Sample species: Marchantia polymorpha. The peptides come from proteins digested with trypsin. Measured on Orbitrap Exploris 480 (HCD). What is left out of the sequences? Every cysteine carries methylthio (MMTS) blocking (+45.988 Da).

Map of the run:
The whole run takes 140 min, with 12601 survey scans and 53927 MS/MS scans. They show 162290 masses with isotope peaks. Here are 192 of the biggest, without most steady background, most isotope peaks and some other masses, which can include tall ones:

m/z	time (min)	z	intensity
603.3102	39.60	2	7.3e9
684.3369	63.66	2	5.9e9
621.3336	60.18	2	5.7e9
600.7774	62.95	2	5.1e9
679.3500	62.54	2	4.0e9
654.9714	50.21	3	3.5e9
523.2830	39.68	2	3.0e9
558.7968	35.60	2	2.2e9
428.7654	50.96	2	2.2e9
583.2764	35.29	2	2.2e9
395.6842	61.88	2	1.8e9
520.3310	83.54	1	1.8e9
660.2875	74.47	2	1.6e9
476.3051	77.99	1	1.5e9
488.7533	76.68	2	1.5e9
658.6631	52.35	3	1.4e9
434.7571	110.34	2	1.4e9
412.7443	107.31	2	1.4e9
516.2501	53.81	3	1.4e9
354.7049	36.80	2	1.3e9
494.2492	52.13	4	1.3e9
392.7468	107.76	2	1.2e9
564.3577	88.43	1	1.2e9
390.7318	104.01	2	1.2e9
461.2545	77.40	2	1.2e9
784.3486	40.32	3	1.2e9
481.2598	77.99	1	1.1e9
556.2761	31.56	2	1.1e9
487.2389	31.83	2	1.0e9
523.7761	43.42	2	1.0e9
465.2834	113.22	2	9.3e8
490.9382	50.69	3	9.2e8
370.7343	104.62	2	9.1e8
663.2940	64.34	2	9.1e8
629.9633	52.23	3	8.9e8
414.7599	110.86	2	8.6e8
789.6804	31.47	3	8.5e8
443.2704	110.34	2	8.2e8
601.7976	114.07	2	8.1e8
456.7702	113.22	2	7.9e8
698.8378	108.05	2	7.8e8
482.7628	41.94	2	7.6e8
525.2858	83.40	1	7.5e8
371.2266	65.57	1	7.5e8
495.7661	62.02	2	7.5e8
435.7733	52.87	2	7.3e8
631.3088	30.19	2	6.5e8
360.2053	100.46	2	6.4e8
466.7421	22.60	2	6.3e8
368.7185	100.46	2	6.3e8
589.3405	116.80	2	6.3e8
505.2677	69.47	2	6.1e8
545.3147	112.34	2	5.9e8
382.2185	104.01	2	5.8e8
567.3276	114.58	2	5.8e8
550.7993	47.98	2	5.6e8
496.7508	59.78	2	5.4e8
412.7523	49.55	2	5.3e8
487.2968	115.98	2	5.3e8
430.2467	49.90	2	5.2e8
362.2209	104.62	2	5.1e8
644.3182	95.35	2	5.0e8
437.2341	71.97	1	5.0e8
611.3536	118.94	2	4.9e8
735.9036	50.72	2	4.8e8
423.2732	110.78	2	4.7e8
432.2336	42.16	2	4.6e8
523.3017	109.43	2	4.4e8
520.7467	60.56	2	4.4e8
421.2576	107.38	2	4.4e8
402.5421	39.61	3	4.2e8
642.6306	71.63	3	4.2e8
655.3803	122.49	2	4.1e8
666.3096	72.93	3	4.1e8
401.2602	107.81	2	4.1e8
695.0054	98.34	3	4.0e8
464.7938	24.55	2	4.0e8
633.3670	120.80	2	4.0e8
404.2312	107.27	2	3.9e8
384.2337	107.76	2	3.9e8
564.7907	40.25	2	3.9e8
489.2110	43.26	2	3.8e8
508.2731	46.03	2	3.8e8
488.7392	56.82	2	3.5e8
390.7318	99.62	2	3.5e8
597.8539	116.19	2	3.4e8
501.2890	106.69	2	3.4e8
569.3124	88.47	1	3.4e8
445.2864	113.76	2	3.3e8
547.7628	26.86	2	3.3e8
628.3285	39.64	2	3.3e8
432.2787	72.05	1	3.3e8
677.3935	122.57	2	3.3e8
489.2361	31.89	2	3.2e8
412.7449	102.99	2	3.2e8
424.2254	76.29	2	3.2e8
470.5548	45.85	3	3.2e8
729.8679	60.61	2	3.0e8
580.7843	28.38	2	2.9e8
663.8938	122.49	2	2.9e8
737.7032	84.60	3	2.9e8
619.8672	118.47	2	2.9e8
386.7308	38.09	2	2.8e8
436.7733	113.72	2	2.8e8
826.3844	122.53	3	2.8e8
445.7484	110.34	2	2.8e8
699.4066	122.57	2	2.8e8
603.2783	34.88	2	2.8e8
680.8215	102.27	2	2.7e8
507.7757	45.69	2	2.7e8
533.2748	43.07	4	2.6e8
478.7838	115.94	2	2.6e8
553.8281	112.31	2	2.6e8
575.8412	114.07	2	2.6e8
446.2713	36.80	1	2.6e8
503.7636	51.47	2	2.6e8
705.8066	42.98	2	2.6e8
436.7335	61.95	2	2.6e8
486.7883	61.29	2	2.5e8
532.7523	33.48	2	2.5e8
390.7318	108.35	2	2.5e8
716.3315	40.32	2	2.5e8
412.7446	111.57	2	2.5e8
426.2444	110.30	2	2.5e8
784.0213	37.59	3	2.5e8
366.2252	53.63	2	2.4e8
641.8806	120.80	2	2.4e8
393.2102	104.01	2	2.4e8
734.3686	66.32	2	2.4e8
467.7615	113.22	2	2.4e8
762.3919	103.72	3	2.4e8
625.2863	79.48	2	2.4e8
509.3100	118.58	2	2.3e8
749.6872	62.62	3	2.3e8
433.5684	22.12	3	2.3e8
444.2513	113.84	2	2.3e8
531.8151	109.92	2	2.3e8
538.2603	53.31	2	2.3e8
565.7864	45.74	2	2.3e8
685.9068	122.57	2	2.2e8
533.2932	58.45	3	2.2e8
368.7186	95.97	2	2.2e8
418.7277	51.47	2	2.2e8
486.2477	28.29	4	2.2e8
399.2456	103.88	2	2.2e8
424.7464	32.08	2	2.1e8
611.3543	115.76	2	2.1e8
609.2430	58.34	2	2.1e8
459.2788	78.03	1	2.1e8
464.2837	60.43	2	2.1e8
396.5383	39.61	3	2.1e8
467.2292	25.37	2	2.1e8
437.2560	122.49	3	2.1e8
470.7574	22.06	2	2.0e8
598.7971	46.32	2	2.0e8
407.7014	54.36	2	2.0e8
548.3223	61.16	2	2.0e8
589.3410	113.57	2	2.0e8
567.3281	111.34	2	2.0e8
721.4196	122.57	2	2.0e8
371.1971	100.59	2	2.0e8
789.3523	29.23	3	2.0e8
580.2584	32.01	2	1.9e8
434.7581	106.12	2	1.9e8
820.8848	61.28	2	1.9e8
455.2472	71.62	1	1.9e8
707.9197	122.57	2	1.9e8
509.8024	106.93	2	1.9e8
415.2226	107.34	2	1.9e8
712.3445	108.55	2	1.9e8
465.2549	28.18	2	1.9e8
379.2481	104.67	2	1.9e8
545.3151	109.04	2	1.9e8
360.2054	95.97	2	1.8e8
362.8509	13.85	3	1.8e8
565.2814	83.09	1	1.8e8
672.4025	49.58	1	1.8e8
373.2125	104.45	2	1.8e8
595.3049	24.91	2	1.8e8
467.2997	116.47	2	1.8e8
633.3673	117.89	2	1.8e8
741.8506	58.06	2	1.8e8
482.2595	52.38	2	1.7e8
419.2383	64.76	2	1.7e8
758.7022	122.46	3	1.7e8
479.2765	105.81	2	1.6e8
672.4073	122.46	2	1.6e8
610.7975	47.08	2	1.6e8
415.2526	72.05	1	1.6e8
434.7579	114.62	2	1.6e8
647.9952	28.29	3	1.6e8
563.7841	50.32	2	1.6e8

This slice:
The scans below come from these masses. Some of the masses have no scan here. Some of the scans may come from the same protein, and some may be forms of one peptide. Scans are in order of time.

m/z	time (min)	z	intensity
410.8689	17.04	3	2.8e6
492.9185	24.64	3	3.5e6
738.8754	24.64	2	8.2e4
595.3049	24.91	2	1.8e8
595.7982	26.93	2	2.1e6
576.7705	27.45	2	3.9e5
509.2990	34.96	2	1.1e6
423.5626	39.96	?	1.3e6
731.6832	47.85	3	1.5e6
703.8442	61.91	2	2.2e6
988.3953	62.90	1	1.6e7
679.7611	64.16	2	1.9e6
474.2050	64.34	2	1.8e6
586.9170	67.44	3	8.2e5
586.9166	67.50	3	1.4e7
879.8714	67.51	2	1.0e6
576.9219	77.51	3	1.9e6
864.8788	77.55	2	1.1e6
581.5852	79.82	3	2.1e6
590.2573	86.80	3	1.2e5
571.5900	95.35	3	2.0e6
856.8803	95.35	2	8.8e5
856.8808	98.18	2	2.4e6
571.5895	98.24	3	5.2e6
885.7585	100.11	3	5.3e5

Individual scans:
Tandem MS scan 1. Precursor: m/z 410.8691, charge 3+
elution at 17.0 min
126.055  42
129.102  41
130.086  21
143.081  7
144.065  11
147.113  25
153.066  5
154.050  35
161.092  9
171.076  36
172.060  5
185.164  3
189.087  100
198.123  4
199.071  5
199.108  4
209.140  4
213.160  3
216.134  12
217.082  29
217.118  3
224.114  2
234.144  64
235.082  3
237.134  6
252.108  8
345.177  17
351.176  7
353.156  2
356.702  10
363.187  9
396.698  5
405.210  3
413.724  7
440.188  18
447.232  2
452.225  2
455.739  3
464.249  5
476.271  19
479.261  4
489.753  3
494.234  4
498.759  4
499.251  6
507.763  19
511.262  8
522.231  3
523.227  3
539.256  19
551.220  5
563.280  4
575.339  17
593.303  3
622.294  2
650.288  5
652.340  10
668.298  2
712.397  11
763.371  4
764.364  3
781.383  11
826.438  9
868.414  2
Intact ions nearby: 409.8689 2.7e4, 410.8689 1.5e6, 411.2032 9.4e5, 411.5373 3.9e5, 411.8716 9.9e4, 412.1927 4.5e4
Sequence: SESTNHVIESK
Confidence: secure
Peak assignments:
129.102 y1-H2O
130.086 y1-NH3
147.113 y1
185.164 internal-VI-CO
189.087 a2
199.071 b2-H2O
209.140 internal-HV-CO
213.160 internal-VI
216.134 y2-H2O
217.082 b2
217.118 y2-NH3
224.114 internal-NH-CO
234.144 y2
237.134 internal-HV
252.108 internal-NH
345.177 y3-H2O
351.176 internal-NHV
353.156 internal-TNH
356.702 y6(2+)
363.187 y3
405.210 y7-NH3(2+)
413.724 y7(2+)
440.188 internal-STNH
452.225 internal-TNHV
455.739 y8-NH3(2+)
464.249 y8(2+)
476.271 y4
479.261 internal-HVIE
498.759 y9-H2O(2+)
499.251 y9-NH3(2+)
507.763 y9(2+)
563.280 y10-H2O(2+)
575.339 y5
712.397 y6
826.438 y7
868.414 b8

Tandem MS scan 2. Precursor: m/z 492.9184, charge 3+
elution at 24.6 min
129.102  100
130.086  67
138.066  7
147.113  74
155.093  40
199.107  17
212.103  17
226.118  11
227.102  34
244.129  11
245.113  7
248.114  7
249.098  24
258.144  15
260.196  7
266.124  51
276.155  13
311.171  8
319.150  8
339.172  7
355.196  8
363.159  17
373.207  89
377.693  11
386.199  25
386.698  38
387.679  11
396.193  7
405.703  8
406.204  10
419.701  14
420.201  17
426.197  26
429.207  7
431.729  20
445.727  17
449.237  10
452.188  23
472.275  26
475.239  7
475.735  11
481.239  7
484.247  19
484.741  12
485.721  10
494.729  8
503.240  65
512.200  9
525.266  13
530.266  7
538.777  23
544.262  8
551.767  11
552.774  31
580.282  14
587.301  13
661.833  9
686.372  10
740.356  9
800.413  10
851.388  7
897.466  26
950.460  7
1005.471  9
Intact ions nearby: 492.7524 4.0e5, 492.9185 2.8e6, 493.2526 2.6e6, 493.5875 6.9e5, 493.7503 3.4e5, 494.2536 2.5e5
Sequence: HQADKPNVDVPEK
Confidence: secure
Peak assignments:
129.102 y1-H2O
130.086 y1-NH3
147.113 y1
199.107 internal-PE-CO
212.103 internal-PN
227.102 internal-PE
244.129 internal-DK
248.114 b2-H2O
249.098 b2-NH3
258.144 y2-H2O
266.124 b2
276.155 y2
311.171 internal-PNV
319.150 b3-H2O
339.172 b6(2+)
355.196 y3-H2O
373.207 y3
387.679 b7-NH3(2+)
396.193 b7(2+)
426.197 internal-PNVD
445.727 b8(2+)
449.237 y8(2+)
452.188 b4
472.275 y4
494.729 b9-NH3(2+)
503.240 b9(2+)
525.266 internal-PNVDV
544.262 b10-NH3(2+)
552.774 b10(2+)
580.282 b5
587.301 y5
661.833 y12-NH3(2+)
686.372 y6
800.413 y7
897.466 y8
1005.471 b9

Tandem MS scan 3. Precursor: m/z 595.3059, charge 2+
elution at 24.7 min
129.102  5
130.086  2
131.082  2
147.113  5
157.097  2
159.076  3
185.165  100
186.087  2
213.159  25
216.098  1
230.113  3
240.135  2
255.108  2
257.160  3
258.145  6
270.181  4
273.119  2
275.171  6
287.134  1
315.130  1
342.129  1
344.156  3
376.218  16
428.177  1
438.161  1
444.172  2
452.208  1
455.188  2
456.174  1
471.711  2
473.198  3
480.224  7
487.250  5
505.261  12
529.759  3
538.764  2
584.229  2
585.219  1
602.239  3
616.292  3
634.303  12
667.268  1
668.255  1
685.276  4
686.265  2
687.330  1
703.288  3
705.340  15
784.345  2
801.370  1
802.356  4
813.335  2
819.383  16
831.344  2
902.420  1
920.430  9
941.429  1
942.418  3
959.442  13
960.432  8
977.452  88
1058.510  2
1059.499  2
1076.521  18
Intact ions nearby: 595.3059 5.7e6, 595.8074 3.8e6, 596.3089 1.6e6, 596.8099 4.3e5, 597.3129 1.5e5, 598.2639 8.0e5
Sequence: IVGTNAEETQK
Confidence: secure
Peak assignments:
129.102 y1-H2O
130.086 y1-NH3
131.082 internal-GT-CO
147.113 y1
157.097 internal-VG
159.076 internal-GT
185.165 a2
186.087 internal-NA
213.159 b2
216.098 internal-TN
230.113 internal-TQ
255.108 internal-GTN-H2O
257.160 y2-H2O
258.145 y2-NH3
270.181 b3
273.119 internal-GTN
275.171 y2
287.134 internal-TNA
315.130 internal-NAE
344.156 internal-GTNA
376.218 y3
444.172 internal-NAEE
452.208 y8-NH3(2+)
480.224 y9-H2O(2+)
487.250 y4-H2O
505.261 y4
529.759 y10-H2O(2+)
538.764 y10(2+)
616.292 y5-H2O
634.303 y5
687.330 y6-H2O
705.340 y6
801.370 y7-H2O
802.356 y7-NH3
819.383 y7
902.420 y8-H2O
920.430 y8
959.442 y9-H2O
960.432 y9-NH3
977.452 y9
1058.510 y10-H2O
1059.499 y10-NH3
1076.521 y10

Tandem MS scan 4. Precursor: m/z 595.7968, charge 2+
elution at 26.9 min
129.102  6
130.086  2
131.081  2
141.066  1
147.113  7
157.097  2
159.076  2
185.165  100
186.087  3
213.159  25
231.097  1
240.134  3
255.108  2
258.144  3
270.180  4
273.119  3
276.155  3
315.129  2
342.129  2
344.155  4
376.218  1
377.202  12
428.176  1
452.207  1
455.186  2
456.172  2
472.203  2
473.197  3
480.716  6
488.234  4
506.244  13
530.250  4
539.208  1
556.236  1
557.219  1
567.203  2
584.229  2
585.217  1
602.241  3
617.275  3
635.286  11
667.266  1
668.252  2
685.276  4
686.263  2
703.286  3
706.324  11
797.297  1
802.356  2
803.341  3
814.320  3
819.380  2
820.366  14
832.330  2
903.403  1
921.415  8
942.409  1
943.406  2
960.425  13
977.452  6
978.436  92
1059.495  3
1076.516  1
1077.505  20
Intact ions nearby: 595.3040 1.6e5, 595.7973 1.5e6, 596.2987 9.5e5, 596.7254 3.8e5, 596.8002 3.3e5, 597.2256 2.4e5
Against scan 3, the neutral mass is about 0.98 Da heavier. The peaks in common include that scan's b2, b3 and y1. Shifted by that mass: that scan's y2 to 276.155, y3 to 377.202, y4 to 506.244, y5 to 635.286, y6 to 706.324.
Sequence: IVGTNAEETQ[+0.9840]K
Confidence: secure
Peak assignments:
129.102 y1-H2O
130.086 y1-NH3
131.081 internal-GT-CO
141.066 internal-GT-H2O
147.113 y1
157.097 internal-VG
159.076 internal-GT
185.165 a2
186.087 internal-NA
213.159 b2
231.097 internal-ET
255.108 internal-GTN-H2O
258.144 y2-H2O
270.180 b3
273.119 internal-GTN
276.155 y2
315.129 internal-NAE
344.155 internal-GTNA
377.202 y3
452.207 y8-H2O(2+)
480.716 y9-H2O(2+)
488.234 y4-H2O
506.244 y4
530.250 y10-H2O(2+)
617.275 y5-H2O
635.286 y5
706.324 y6
802.356 y7-H2O
803.341 y7-NH3
820.366 y7
903.403 y8-H2O
921.415 y8
960.425 y9-H2O
978.436 y9
1059.495 y10-H2O
1077.505 y10

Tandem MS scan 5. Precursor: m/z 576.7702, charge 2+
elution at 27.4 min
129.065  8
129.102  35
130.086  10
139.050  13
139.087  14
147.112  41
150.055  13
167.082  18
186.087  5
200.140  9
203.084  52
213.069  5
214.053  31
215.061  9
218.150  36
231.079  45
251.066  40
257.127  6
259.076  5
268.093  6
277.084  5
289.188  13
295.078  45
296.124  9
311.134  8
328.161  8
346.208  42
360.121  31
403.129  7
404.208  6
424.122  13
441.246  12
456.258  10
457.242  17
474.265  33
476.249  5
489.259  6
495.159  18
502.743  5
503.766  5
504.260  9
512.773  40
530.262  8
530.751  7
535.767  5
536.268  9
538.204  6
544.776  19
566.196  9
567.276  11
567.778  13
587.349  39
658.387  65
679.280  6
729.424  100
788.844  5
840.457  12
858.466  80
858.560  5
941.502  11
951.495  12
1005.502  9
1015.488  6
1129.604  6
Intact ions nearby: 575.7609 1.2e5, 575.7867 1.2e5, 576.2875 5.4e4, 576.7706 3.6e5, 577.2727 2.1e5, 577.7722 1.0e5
Sequence: M[+15.9949]M[+15.9949]EAALQGAAK
Confidence: secure
Peak assignments:
129.065 internal-GA
129.102 y1-H2O
130.086 y1-NH3
147.112 y1
186.087 internal-QG
200.140 y2-H2O
218.150 y2
231.079 b2-CH4SO
259.076 internal-M[+15.9949]E-H2O
277.084 internal-M[+15.9949]E
289.188 y3
295.078 b2
328.161 internal-QGAA
346.208 y4
360.121 b3-CH4SO
424.122 b3
457.242 y5-NH3
474.265 y5
495.159 b4
544.776 precursor-CH4SO(2+)
566.196 b5
587.349 y6
658.387 y7
679.280 b6
729.424 y8
840.457 y9-H2O
858.466 y9
941.502 y10-CH4SO
1005.502 y10

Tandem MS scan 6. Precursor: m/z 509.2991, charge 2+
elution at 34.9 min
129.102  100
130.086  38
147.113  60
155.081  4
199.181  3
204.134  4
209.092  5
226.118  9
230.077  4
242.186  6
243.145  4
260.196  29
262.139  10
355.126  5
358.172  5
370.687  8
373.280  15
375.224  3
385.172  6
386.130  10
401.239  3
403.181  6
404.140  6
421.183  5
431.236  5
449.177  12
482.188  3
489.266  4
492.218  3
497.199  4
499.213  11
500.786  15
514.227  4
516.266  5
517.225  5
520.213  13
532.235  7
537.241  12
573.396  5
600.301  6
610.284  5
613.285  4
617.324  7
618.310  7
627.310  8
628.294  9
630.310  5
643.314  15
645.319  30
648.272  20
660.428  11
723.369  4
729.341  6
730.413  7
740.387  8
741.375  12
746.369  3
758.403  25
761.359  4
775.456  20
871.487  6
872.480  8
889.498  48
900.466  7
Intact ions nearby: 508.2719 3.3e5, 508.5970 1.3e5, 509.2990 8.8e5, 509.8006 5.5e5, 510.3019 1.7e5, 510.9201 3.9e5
Sequence: KNDSSILLK
Confidence: secure
Peak assignments:
129.102 y1-H2O
130.086 y1-NH3
147.113 y1
226.118 b2-NH3
230.077 internal-ND
242.186 y2-H2O
243.145 b2
260.196 y2
358.172 b3
373.280 y3
401.239 internal-SSIL
403.181 internal-DSSI
404.140 internal-NDSS
500.786 precursor-NH3(2+)
514.227 b5-H2O
532.235 b5
573.396 y5
617.324 a6
627.310 b6-H2O
628.294 b6-NH3
645.319 b6
660.428 y6
730.413 a7
740.387 b7-H2O
741.375 b7-NH3
758.403 b7
775.456 y7
871.487 b8
889.498 y8

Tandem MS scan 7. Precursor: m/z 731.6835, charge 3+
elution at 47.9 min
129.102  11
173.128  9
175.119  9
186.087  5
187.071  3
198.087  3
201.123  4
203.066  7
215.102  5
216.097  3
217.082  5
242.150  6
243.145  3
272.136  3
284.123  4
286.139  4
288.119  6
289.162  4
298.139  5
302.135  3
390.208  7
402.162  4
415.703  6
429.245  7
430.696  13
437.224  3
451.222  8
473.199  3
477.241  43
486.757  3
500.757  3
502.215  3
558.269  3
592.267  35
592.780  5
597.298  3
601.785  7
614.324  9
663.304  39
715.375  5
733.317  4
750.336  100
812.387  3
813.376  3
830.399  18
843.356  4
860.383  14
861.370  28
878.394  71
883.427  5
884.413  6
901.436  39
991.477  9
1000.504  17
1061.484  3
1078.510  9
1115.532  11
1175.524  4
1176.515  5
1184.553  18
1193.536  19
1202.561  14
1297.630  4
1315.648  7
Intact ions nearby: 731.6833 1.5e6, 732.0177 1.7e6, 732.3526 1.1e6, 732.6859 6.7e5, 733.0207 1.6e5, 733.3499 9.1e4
Sequence: KNSVGQTDAVDSLQSADSTNR
Confidence: secure
Peak assignments:
173.128 internal-SL-CO
175.119 y1
186.087 internal-GQ
187.071 internal-DA
198.087 internal-QS-H2O
201.123 internal-SL
203.066 internal-DS
215.102 internal-VD
216.097 internal-QS
217.082 internal-TD
242.150 internal-LQ
243.145 b2
272.136 y2-NH3
284.123 internal-VDS-H2O
286.139 internal-DAV
288.119 internal-TDA
289.162 y2
302.135 internal-VDS
390.208 y3
402.162 internal-GQTD
415.703 b8(2+)
429.245 b4
430.696 y8-H2O(2+)
451.222 b9(2+)
477.241 y4
500.757 b10(2+)
558.269 b11(2+)
592.267 y5
592.780 b12-H2O(2+)
597.298 b6-NH3
601.785 b12(2+)
614.324 b6
663.304 y6
715.375 b7
750.336 y7
812.387 b8-H2O
813.376 b8-NH3
830.399 b8
860.383 y8-H2O
861.370 y8-NH3
878.394 y8
883.427 b9-H2O
884.413 b9-NH3
901.436 b9
991.477 y9
1000.504 b10
1061.484 y10-NH3
1078.510 y10
1115.532 b11
1175.524 y11-H2O
1176.515 y11-NH3
1184.553 b12-H2O
1193.536 y11
1202.561 b12
1297.630 b13-H2O
1315.648 b13

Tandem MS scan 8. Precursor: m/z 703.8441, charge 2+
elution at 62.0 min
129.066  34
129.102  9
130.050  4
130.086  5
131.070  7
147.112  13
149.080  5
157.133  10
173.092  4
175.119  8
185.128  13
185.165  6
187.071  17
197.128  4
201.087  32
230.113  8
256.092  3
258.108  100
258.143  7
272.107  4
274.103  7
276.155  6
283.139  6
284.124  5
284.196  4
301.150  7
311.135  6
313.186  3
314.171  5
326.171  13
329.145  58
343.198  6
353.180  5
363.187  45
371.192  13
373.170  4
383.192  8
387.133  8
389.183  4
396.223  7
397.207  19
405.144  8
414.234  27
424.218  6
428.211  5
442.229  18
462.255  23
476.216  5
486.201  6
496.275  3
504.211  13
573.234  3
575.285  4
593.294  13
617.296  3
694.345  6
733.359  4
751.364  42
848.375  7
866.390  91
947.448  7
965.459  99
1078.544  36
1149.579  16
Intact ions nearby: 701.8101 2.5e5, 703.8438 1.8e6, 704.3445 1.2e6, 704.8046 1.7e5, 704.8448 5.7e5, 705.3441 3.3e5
Sequence: AGEALVDGTMVSEK
Confidence: secure
Peak assignments:
129.066 b2
129.102 y1-H2O
130.086 y1-NH3
147.112 y1
157.133 internal-AL-CO
173.092 internal-EA-CO
185.128 internal-AL
187.071 internal-GE
201.087 internal-EA
230.113 a3
256.092 internal-DGT-H2O
258.108 b3
258.143 y2-H2O
274.103 internal-DGT
276.155 y2
284.196 internal-ALV
301.150 a4
311.135 b4-H2O
314.171 internal-EAL
329.145 b4
363.187 y3
371.192 internal-GEAL
373.170 internal-VDGT
389.183 internal-GTMV
405.144 internal-DGTM
414.234 a5
424.218 b5-H2O
442.229 b5
462.255 y4
593.294 y5
694.345 y6
733.359 y7-H2O
751.364 y7
848.375 y8-H2O
866.390 y8
947.448 y9-H2O
965.459 y9
1078.544 y10
1149.579 y11

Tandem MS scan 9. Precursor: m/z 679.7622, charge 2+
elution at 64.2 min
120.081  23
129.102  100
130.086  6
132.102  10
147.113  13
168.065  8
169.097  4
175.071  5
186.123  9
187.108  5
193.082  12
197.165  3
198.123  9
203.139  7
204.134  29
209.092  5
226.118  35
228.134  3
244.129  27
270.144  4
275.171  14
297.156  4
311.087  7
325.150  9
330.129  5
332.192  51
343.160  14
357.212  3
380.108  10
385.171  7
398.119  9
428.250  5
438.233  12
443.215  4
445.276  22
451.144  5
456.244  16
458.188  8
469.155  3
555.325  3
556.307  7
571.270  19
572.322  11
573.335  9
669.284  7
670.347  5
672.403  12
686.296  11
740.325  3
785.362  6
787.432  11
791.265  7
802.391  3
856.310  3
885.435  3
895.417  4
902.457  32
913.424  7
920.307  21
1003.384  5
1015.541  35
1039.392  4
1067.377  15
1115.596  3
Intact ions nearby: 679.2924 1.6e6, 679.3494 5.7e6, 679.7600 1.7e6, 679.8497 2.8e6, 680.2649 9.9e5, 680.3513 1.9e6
Sequence: HFDM[+15.9949]EDEFVSS
Confidence: favoured
Peak assignments:
120.081 imm F
175.071 y2-H2O
193.082 y2
791.265 b6
856.310 b7-CH4SO
920.307 b7
1003.384 b8-CH4SO
1067.377 b8

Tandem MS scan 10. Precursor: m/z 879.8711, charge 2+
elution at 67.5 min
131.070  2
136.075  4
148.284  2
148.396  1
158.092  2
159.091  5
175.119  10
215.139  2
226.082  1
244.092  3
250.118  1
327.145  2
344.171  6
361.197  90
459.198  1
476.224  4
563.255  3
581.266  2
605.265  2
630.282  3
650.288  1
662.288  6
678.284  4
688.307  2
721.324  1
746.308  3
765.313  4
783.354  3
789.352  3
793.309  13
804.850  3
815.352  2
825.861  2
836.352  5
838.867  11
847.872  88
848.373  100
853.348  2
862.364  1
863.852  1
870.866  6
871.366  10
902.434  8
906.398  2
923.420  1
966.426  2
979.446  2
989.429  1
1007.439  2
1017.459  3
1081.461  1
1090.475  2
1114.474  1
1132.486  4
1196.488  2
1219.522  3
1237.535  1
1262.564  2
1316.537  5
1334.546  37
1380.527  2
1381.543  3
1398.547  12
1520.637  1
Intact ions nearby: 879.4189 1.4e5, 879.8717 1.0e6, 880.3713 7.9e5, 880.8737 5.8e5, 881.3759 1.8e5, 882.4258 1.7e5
Sequence: ENYRDDLTM[+15.9949]EDWR
Confidence: secure
Peak assignments:
136.075 imm Y
158.092 y1-NH3
159.091 imm W
175.119 y1
226.082 b2-H2O
244.092 b2
344.171 y2-NH3
361.197 y2
459.198 y3-NH3
476.224 y3
563.255 b4
605.265 y4
650.288 a5
678.284 b5
688.307 y5-CH4SO
765.313 a6
783.354 y12-CH4SO(2+)
789.352 y6-CH4SO
793.309 b6
815.352 y12(2+)
847.872 precursor-CH4SO(2+)
848.373 precursor-CH4SO(2+) M+1
853.348 y6
870.866 precursor-H2O(2+)
871.366 precursor-NH3(2+)
902.434 y7-CH4SO
906.398 b7
966.426 y7
979.446 a8
989.429 b8-H2O
1007.439 b8
1017.459 y8-CH4SO
1081.461 y8
1090.475 b9-CH4SO
1132.486 y9-CH4SO
1196.488 y9
1219.522 b10-CH4SO
1334.546 b11-CH4SO
1380.527 b11-H2O
1398.547 b11

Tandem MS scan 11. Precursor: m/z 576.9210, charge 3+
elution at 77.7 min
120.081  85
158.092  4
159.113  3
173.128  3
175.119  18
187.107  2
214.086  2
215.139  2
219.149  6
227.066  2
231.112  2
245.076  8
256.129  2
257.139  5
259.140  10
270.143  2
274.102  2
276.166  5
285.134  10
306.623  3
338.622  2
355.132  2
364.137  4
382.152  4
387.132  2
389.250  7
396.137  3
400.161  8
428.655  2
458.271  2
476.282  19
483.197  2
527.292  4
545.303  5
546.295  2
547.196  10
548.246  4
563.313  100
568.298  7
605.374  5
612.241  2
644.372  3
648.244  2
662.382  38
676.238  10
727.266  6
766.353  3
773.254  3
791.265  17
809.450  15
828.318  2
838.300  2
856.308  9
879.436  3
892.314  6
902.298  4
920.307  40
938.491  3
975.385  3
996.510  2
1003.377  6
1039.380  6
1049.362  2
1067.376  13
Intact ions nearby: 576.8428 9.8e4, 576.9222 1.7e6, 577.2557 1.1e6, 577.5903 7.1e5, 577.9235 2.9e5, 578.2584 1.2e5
Sequence: HFDM[+15.9949]EDEFVSSITR
Confidence: secure
Peak assignments:
120.081 imm F
158.092 y1-NH3
159.113 internal-VS-CO
175.119 y1
187.107 internal-VS
215.139 internal-IT
227.066 internal-ED-H2O
245.076 internal-ED
257.139 a2
259.140 y2-NH3
274.102 b4(2+)
276.166 y2
285.134 b2
338.622 b5(2+)
382.152 b3-H2O
387.132 b6-H2O(2+)
389.250 y3
396.137 b6(2+)
400.161 b3
458.271 y4-H2O
476.282 y4
483.197 b4-CH4SO
545.303 y5-H2O
547.196 b4
563.313 y5
612.241 b5-CH4SO
644.372 y6-H2O
648.244 a5
662.382 y6
676.238 b5
727.266 b6-CH4SO
773.254 b6-H2O
791.265 b6
809.450 y7
856.308 b7-CH4SO
892.314 a7
902.298 b7-H2O
920.307 b7
938.491 y8
1003.377 b8-CH4SO
1039.380 a8
1049.362 b8-H2O
1067.376 b8

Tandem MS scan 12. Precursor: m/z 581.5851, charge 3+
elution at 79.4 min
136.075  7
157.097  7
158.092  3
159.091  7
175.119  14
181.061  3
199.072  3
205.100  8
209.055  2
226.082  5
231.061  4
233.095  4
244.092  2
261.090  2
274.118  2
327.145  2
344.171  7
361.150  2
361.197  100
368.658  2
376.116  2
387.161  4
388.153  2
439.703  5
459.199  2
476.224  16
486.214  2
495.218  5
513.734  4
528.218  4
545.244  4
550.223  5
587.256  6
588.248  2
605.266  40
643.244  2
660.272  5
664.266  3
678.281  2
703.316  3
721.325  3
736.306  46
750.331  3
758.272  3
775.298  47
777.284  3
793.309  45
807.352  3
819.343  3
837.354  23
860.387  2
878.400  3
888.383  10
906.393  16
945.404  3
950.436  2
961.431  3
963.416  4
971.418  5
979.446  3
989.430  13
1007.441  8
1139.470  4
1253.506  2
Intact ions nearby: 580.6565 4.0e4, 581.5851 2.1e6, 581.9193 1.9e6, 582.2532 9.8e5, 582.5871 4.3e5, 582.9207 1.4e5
Relative to scan 10, the neutral mass is about 15.99 Da lighter. Recurring here: that scan's b5, b6, b7, b8, y1, y2, y3 and y4. Moved by the same mass, divided by the ion's charge: scan 10's y6 to 837.354, y7 to 950.436, y12(2+) to 807.352.
Sequence: ENYRDDLTMEDWR
Confidence: secure
Peak assignments:
136.075 imm Y
158.092 y1-NH3
159.091 imm W
175.119 y1
205.100 internal-TM-CO
226.082 b2-H2O
231.061 internal-DD
233.095 internal-TM
244.092 b2
261.090 internal-ME
344.171 y2-NH3
361.197 y2
368.658 y5(2+)
376.116 internal-MED
387.161 internal-RDD
388.153 b6-H2O(2+)
459.199 y3-NH3
476.224 y3
495.218 b8-H2O(2+)
545.244 b4-H2O
550.223 internal-YRDD
587.256 y4-H2O
605.266 y4
660.272 b5-H2O
678.281 b5
736.306 y5
750.331 y11(2+)
775.298 b6-H2O
793.309 b6
807.352 y12(2+)
819.343 y6-H2O
837.354 y6
878.400 a7
888.383 b7-H2O
906.393 b7
950.436 y7
979.446 a8
989.430 b8-H2O
1007.441 b8

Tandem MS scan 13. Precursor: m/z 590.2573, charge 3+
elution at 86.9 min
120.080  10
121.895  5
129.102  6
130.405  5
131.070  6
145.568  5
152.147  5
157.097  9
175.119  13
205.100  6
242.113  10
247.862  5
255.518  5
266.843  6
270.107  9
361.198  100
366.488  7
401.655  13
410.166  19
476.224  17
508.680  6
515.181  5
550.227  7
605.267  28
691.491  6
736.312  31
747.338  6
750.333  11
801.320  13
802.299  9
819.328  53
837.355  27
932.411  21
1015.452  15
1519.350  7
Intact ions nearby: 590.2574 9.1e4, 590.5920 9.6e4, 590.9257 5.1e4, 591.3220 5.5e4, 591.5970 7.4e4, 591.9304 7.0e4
Relative to scan 12, this peptide measures about 26.02 Da heavier. Recurring here: scan 12's y1, y2, y3, y4, y5, y6 and y11(2+). Shifted by that mass: that scan's b2 to 270.107, b6 to 819.328, b7 to 932.411.
Sequence: [+26.0157]-ENYRDDLTMEDWR
Confidence: probable
Peak assignments:
175.119 y1
242.113 a2
270.107 b2
361.198 y2
401.655 b6-NH3(2+)
410.166 b6(2+)
476.224 y3
550.227 internal-YRDD
605.267 y4
736.312 y5
750.333 y11(2+)
801.320 b6-H2O
802.299 b6-NH3
819.328 b6
837.355 y6
932.411 b7
1015.452 b8-H2O

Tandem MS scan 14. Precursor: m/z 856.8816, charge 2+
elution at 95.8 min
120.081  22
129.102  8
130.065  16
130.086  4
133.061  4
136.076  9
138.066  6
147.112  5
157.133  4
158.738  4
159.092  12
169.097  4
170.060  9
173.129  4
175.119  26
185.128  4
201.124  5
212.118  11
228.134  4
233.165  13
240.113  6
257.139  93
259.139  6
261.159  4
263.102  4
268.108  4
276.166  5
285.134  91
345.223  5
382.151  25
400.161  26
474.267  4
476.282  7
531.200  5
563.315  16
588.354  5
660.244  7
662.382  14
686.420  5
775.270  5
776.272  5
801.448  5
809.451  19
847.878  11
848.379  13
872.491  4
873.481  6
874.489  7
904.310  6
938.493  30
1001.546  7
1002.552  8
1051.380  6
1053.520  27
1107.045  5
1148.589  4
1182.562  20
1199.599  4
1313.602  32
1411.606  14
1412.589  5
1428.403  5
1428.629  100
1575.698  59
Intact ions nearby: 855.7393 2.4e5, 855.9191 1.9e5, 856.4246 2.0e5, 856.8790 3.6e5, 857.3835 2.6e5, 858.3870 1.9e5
Compared with scan 11, this peptide measures about 15.99 Da lighter. Recurring here: that scan's b3, y1, y2, y4, y5, y6, y7 and y8. Shifted by that mass: scan 11's b4 to 531.200, b5 to 660.244, b6 to 775.270, b7 to 904.310, b8 to 1051.380.
Sequence: HFDMEDEFVSSITR
Confidence: secure
Peak assignments:
120.081 imm F
173.129 internal-SI-CO
175.119 y1
201.124 internal-SI
257.139 a2
259.139 y2-NH3
263.102 internal-FD
276.166 y2
285.134 b2
382.151 b3-H2O
400.161 b3
476.282 y4
531.200 b4
563.315 y5
660.244 b5
662.382 y6
775.270 b6
809.451 y7
847.878 precursor-H2O(2+)
848.379 precursor-H2O(2+) M+1
904.310 b7
938.493 y8
1051.380 b8
1053.520 y9
1182.562 y10
1313.602 y11
1411.606 y12-NH3
1428.629 y12
1575.698 y13

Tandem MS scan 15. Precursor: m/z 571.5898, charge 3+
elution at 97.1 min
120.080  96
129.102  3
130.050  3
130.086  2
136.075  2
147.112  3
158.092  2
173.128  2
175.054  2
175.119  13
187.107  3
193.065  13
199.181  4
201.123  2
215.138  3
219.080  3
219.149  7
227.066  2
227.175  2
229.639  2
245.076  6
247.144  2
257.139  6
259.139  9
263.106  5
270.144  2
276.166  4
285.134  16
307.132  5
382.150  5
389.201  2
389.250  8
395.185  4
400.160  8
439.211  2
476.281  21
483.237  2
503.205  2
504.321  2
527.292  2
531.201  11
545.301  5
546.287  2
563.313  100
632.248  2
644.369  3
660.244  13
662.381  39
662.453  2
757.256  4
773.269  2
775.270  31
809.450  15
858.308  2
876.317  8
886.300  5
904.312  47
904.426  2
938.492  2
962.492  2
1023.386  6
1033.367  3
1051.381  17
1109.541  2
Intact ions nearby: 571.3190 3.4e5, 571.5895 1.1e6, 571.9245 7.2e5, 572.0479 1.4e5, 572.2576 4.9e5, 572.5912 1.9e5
Same neutral mass as scan 14, in a different charge state. Shared peaks include scan 14's b8, y1, y2, y4, y5, y6, y7 and y8.
Sequence: HFDMEDEFVSSITR
Confidence: secure
Peak assignments:
120.080 imm F
158.092 y1-NH3
173.128 internal-SI-CO
175.119 y1
187.107 internal-VS
201.123 internal-SI
215.138 internal-IT
219.149 internal-FV-CO
227.066 internal-ED-H2O
229.639 y4-H2O(2+)
245.076 internal-ED
247.144 internal-FV
257.139 a2
259.139 y2-NH3
276.166 y2
285.134 b2
382.150 b3-H2O
389.201 internal-SSIT
389.250 y3
400.160 b3
476.281 y4
503.205 a4
531.201 b4
545.301 y5-H2O
546.287 y5-NH3
563.313 y5
632.248 a5
644.369 y6-H2O
660.244 b5
662.381 y6
757.256 b6-H2O
775.270 b6
809.450 y7
876.317 a7
886.300 b7-H2O
904.312 b7
938.492 y8
1023.386 a8
1033.367 b8-H2O
1051.381 b8

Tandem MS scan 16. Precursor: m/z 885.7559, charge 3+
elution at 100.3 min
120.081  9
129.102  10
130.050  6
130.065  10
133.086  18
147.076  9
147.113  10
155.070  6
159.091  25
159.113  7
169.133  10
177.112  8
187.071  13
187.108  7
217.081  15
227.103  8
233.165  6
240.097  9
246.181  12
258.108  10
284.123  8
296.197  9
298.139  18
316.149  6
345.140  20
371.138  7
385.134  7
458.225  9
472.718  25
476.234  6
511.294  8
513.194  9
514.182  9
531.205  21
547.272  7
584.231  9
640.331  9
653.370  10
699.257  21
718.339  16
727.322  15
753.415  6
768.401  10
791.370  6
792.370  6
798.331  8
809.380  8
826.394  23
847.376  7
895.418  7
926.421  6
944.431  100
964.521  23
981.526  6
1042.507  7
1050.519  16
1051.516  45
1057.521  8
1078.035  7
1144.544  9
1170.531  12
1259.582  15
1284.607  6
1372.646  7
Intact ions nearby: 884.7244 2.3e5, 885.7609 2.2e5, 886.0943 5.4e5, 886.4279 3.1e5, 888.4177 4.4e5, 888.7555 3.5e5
Sequence: QSEGEPVVSEQLLDSLPEGNADDVK
Confidence: secure
Peak assignments:
129.102 y1-H2O
147.113 y1
159.113 internal-VS-CO
187.071 internal-EG
187.108 internal-VS
217.081 internal-SE
227.103 internal-EP
240.097 internal-EQ-H2O
246.181 y2
258.108 internal-EQ
284.123 internal-GEP
296.197 internal-PVV
298.139 internal-VSE-H2O
316.149 internal-VSE
345.140 b3
385.134 b4-NH3
458.225 y4-H2O
472.718 y9(2+)
476.234 y4
513.194 b5-H2O
514.182 b5-NH3
531.205 b5
547.272 y5
584.231 internal-PEGNAD
640.331 internal-PVVSEQ
718.339 y7
727.322 b7
826.394 b8
847.376 y8
895.418 b9-H2O
926.421 y9-H2O
944.431 y9
1057.521 y10
1144.544 y11
1170.531 b11
1259.582 y12
1372.646 y13

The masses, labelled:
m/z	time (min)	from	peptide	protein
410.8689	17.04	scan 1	SESTNHVIESK	TATA element modulatory factor 1 TATA binding domain-containing protein (A0A176WHG9)
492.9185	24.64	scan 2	HQADKPNVDVPEK	TATA element modulatory factor 1 TATA binding domain-containing protein (A0A176WHG9)
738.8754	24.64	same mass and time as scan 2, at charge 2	HQADKPNVDVPEK	TATA element modulatory factor 1 TATA binding domain-containing protein (A0A176WHG9)
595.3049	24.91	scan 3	IVGTNAEETQK	Eukaryotic translation initiation factor 5B (A0A176VVP8)
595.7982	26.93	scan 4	IVGTNAEETQ[+0.9840]K	Eukaryotic translation initiation factor 5B (A0A176VVP8)
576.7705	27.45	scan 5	M[+15.9949]M[+15.9949]EAALQGAAK	TATA element modulatory factor 1 TATA binding domain-containing protein (A0A176WHG9)
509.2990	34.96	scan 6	KNDSSILLK	TATA element modulatory factor 1 TATA binding domain-containing protein (A0A176WHG9)
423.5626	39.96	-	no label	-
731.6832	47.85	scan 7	KNSVGQTDAVDSLQSADSTNR	TATA element modulatory factor 1 TATA binding domain-containing protein (A0A176WHG9)
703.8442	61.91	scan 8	AGEALVDGTMVSEK	TATA element modulatory factor 1 TATA binding domain-containing protein (A0A176WHG9)
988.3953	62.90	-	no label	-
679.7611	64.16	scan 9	HFDM[+15.9949]EDEFVSS (uncertain)	Eukaryotic translation initiation factor 5B (A0A176VVP8), if the peptide is right
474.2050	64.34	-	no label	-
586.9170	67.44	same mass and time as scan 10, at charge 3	ENYRDDLTM[+15.9949]EDWR	Eukaryotic translation initiation factor 5B (A0A176VVP8)
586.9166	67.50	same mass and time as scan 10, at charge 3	ENYRDDLTM[+15.9949]EDWR	Eukaryotic translation initiation factor 5B (A0A176VVP8)
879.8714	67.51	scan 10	ENYRDDLTM[+15.9949]EDWR	Eukaryotic translation initiation factor 5B (A0A176VVP8)
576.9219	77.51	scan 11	HFDM[+15.9949]EDEFVSSITR	Eukaryotic translation initiation factor 5B (A0A176VVP8)
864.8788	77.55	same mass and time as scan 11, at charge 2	HFDM[+15.9949]EDEFVSSITR	Eukaryotic translation initiation factor 5B (A0A176VVP8)
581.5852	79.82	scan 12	ENYRDDLTMEDWR	Eukaryotic translation initiation factor 5B (A0A176VVP8)
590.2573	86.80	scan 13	[+26.0157]-ENYRDDLTMEDWR	Eukaryotic translation initiation factor 5B (A0A176VVP8)
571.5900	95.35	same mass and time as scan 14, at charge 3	HFDMEDEFVSSITR	Eukaryotic translation initiation factor 5B (A0A176VVP8)
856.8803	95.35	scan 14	HFDMEDEFVSSITR	Eukaryotic translation initiation factor 5B (A0A176VVP8)
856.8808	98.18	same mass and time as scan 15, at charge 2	HFDMEDEFVSSITR	Eukaryotic translation initiation factor 5B (A0A176VVP8)
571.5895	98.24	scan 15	HFDMEDEFVSSITR	Eukaryotic translation initiation factor 5B (A0A176VVP8)
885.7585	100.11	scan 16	QSEGEPVVSEQLLDSLPEGNADDVK	TATA element modulatory factor 1 TATA binding domain-containing protein (A0A176WHG9)

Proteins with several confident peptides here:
- Scans 1, 2, 5, 6, 7, 8 and 16: 7 peptides of TATA element modulatory factor 1 TATA binding domain-containing protein (AXG93_3017s1040, A0A176WHG9). These scans cover residues 93-105, 167-191, 217-237, 280-290, 296-309, 323-333 and 403-411 of its 938 residues.
- Scans 3, 4, 10, 11, 12, 13, 14 and 15: 3 peptides of Eukaryotic translation initiation factor 5B (AXG93_4242s1090, A0A176VVP8). These scans cover residues 1476-1486, 1491-1504 and 1512-1524 of its 1601 residues. Scan 9 may belong here too.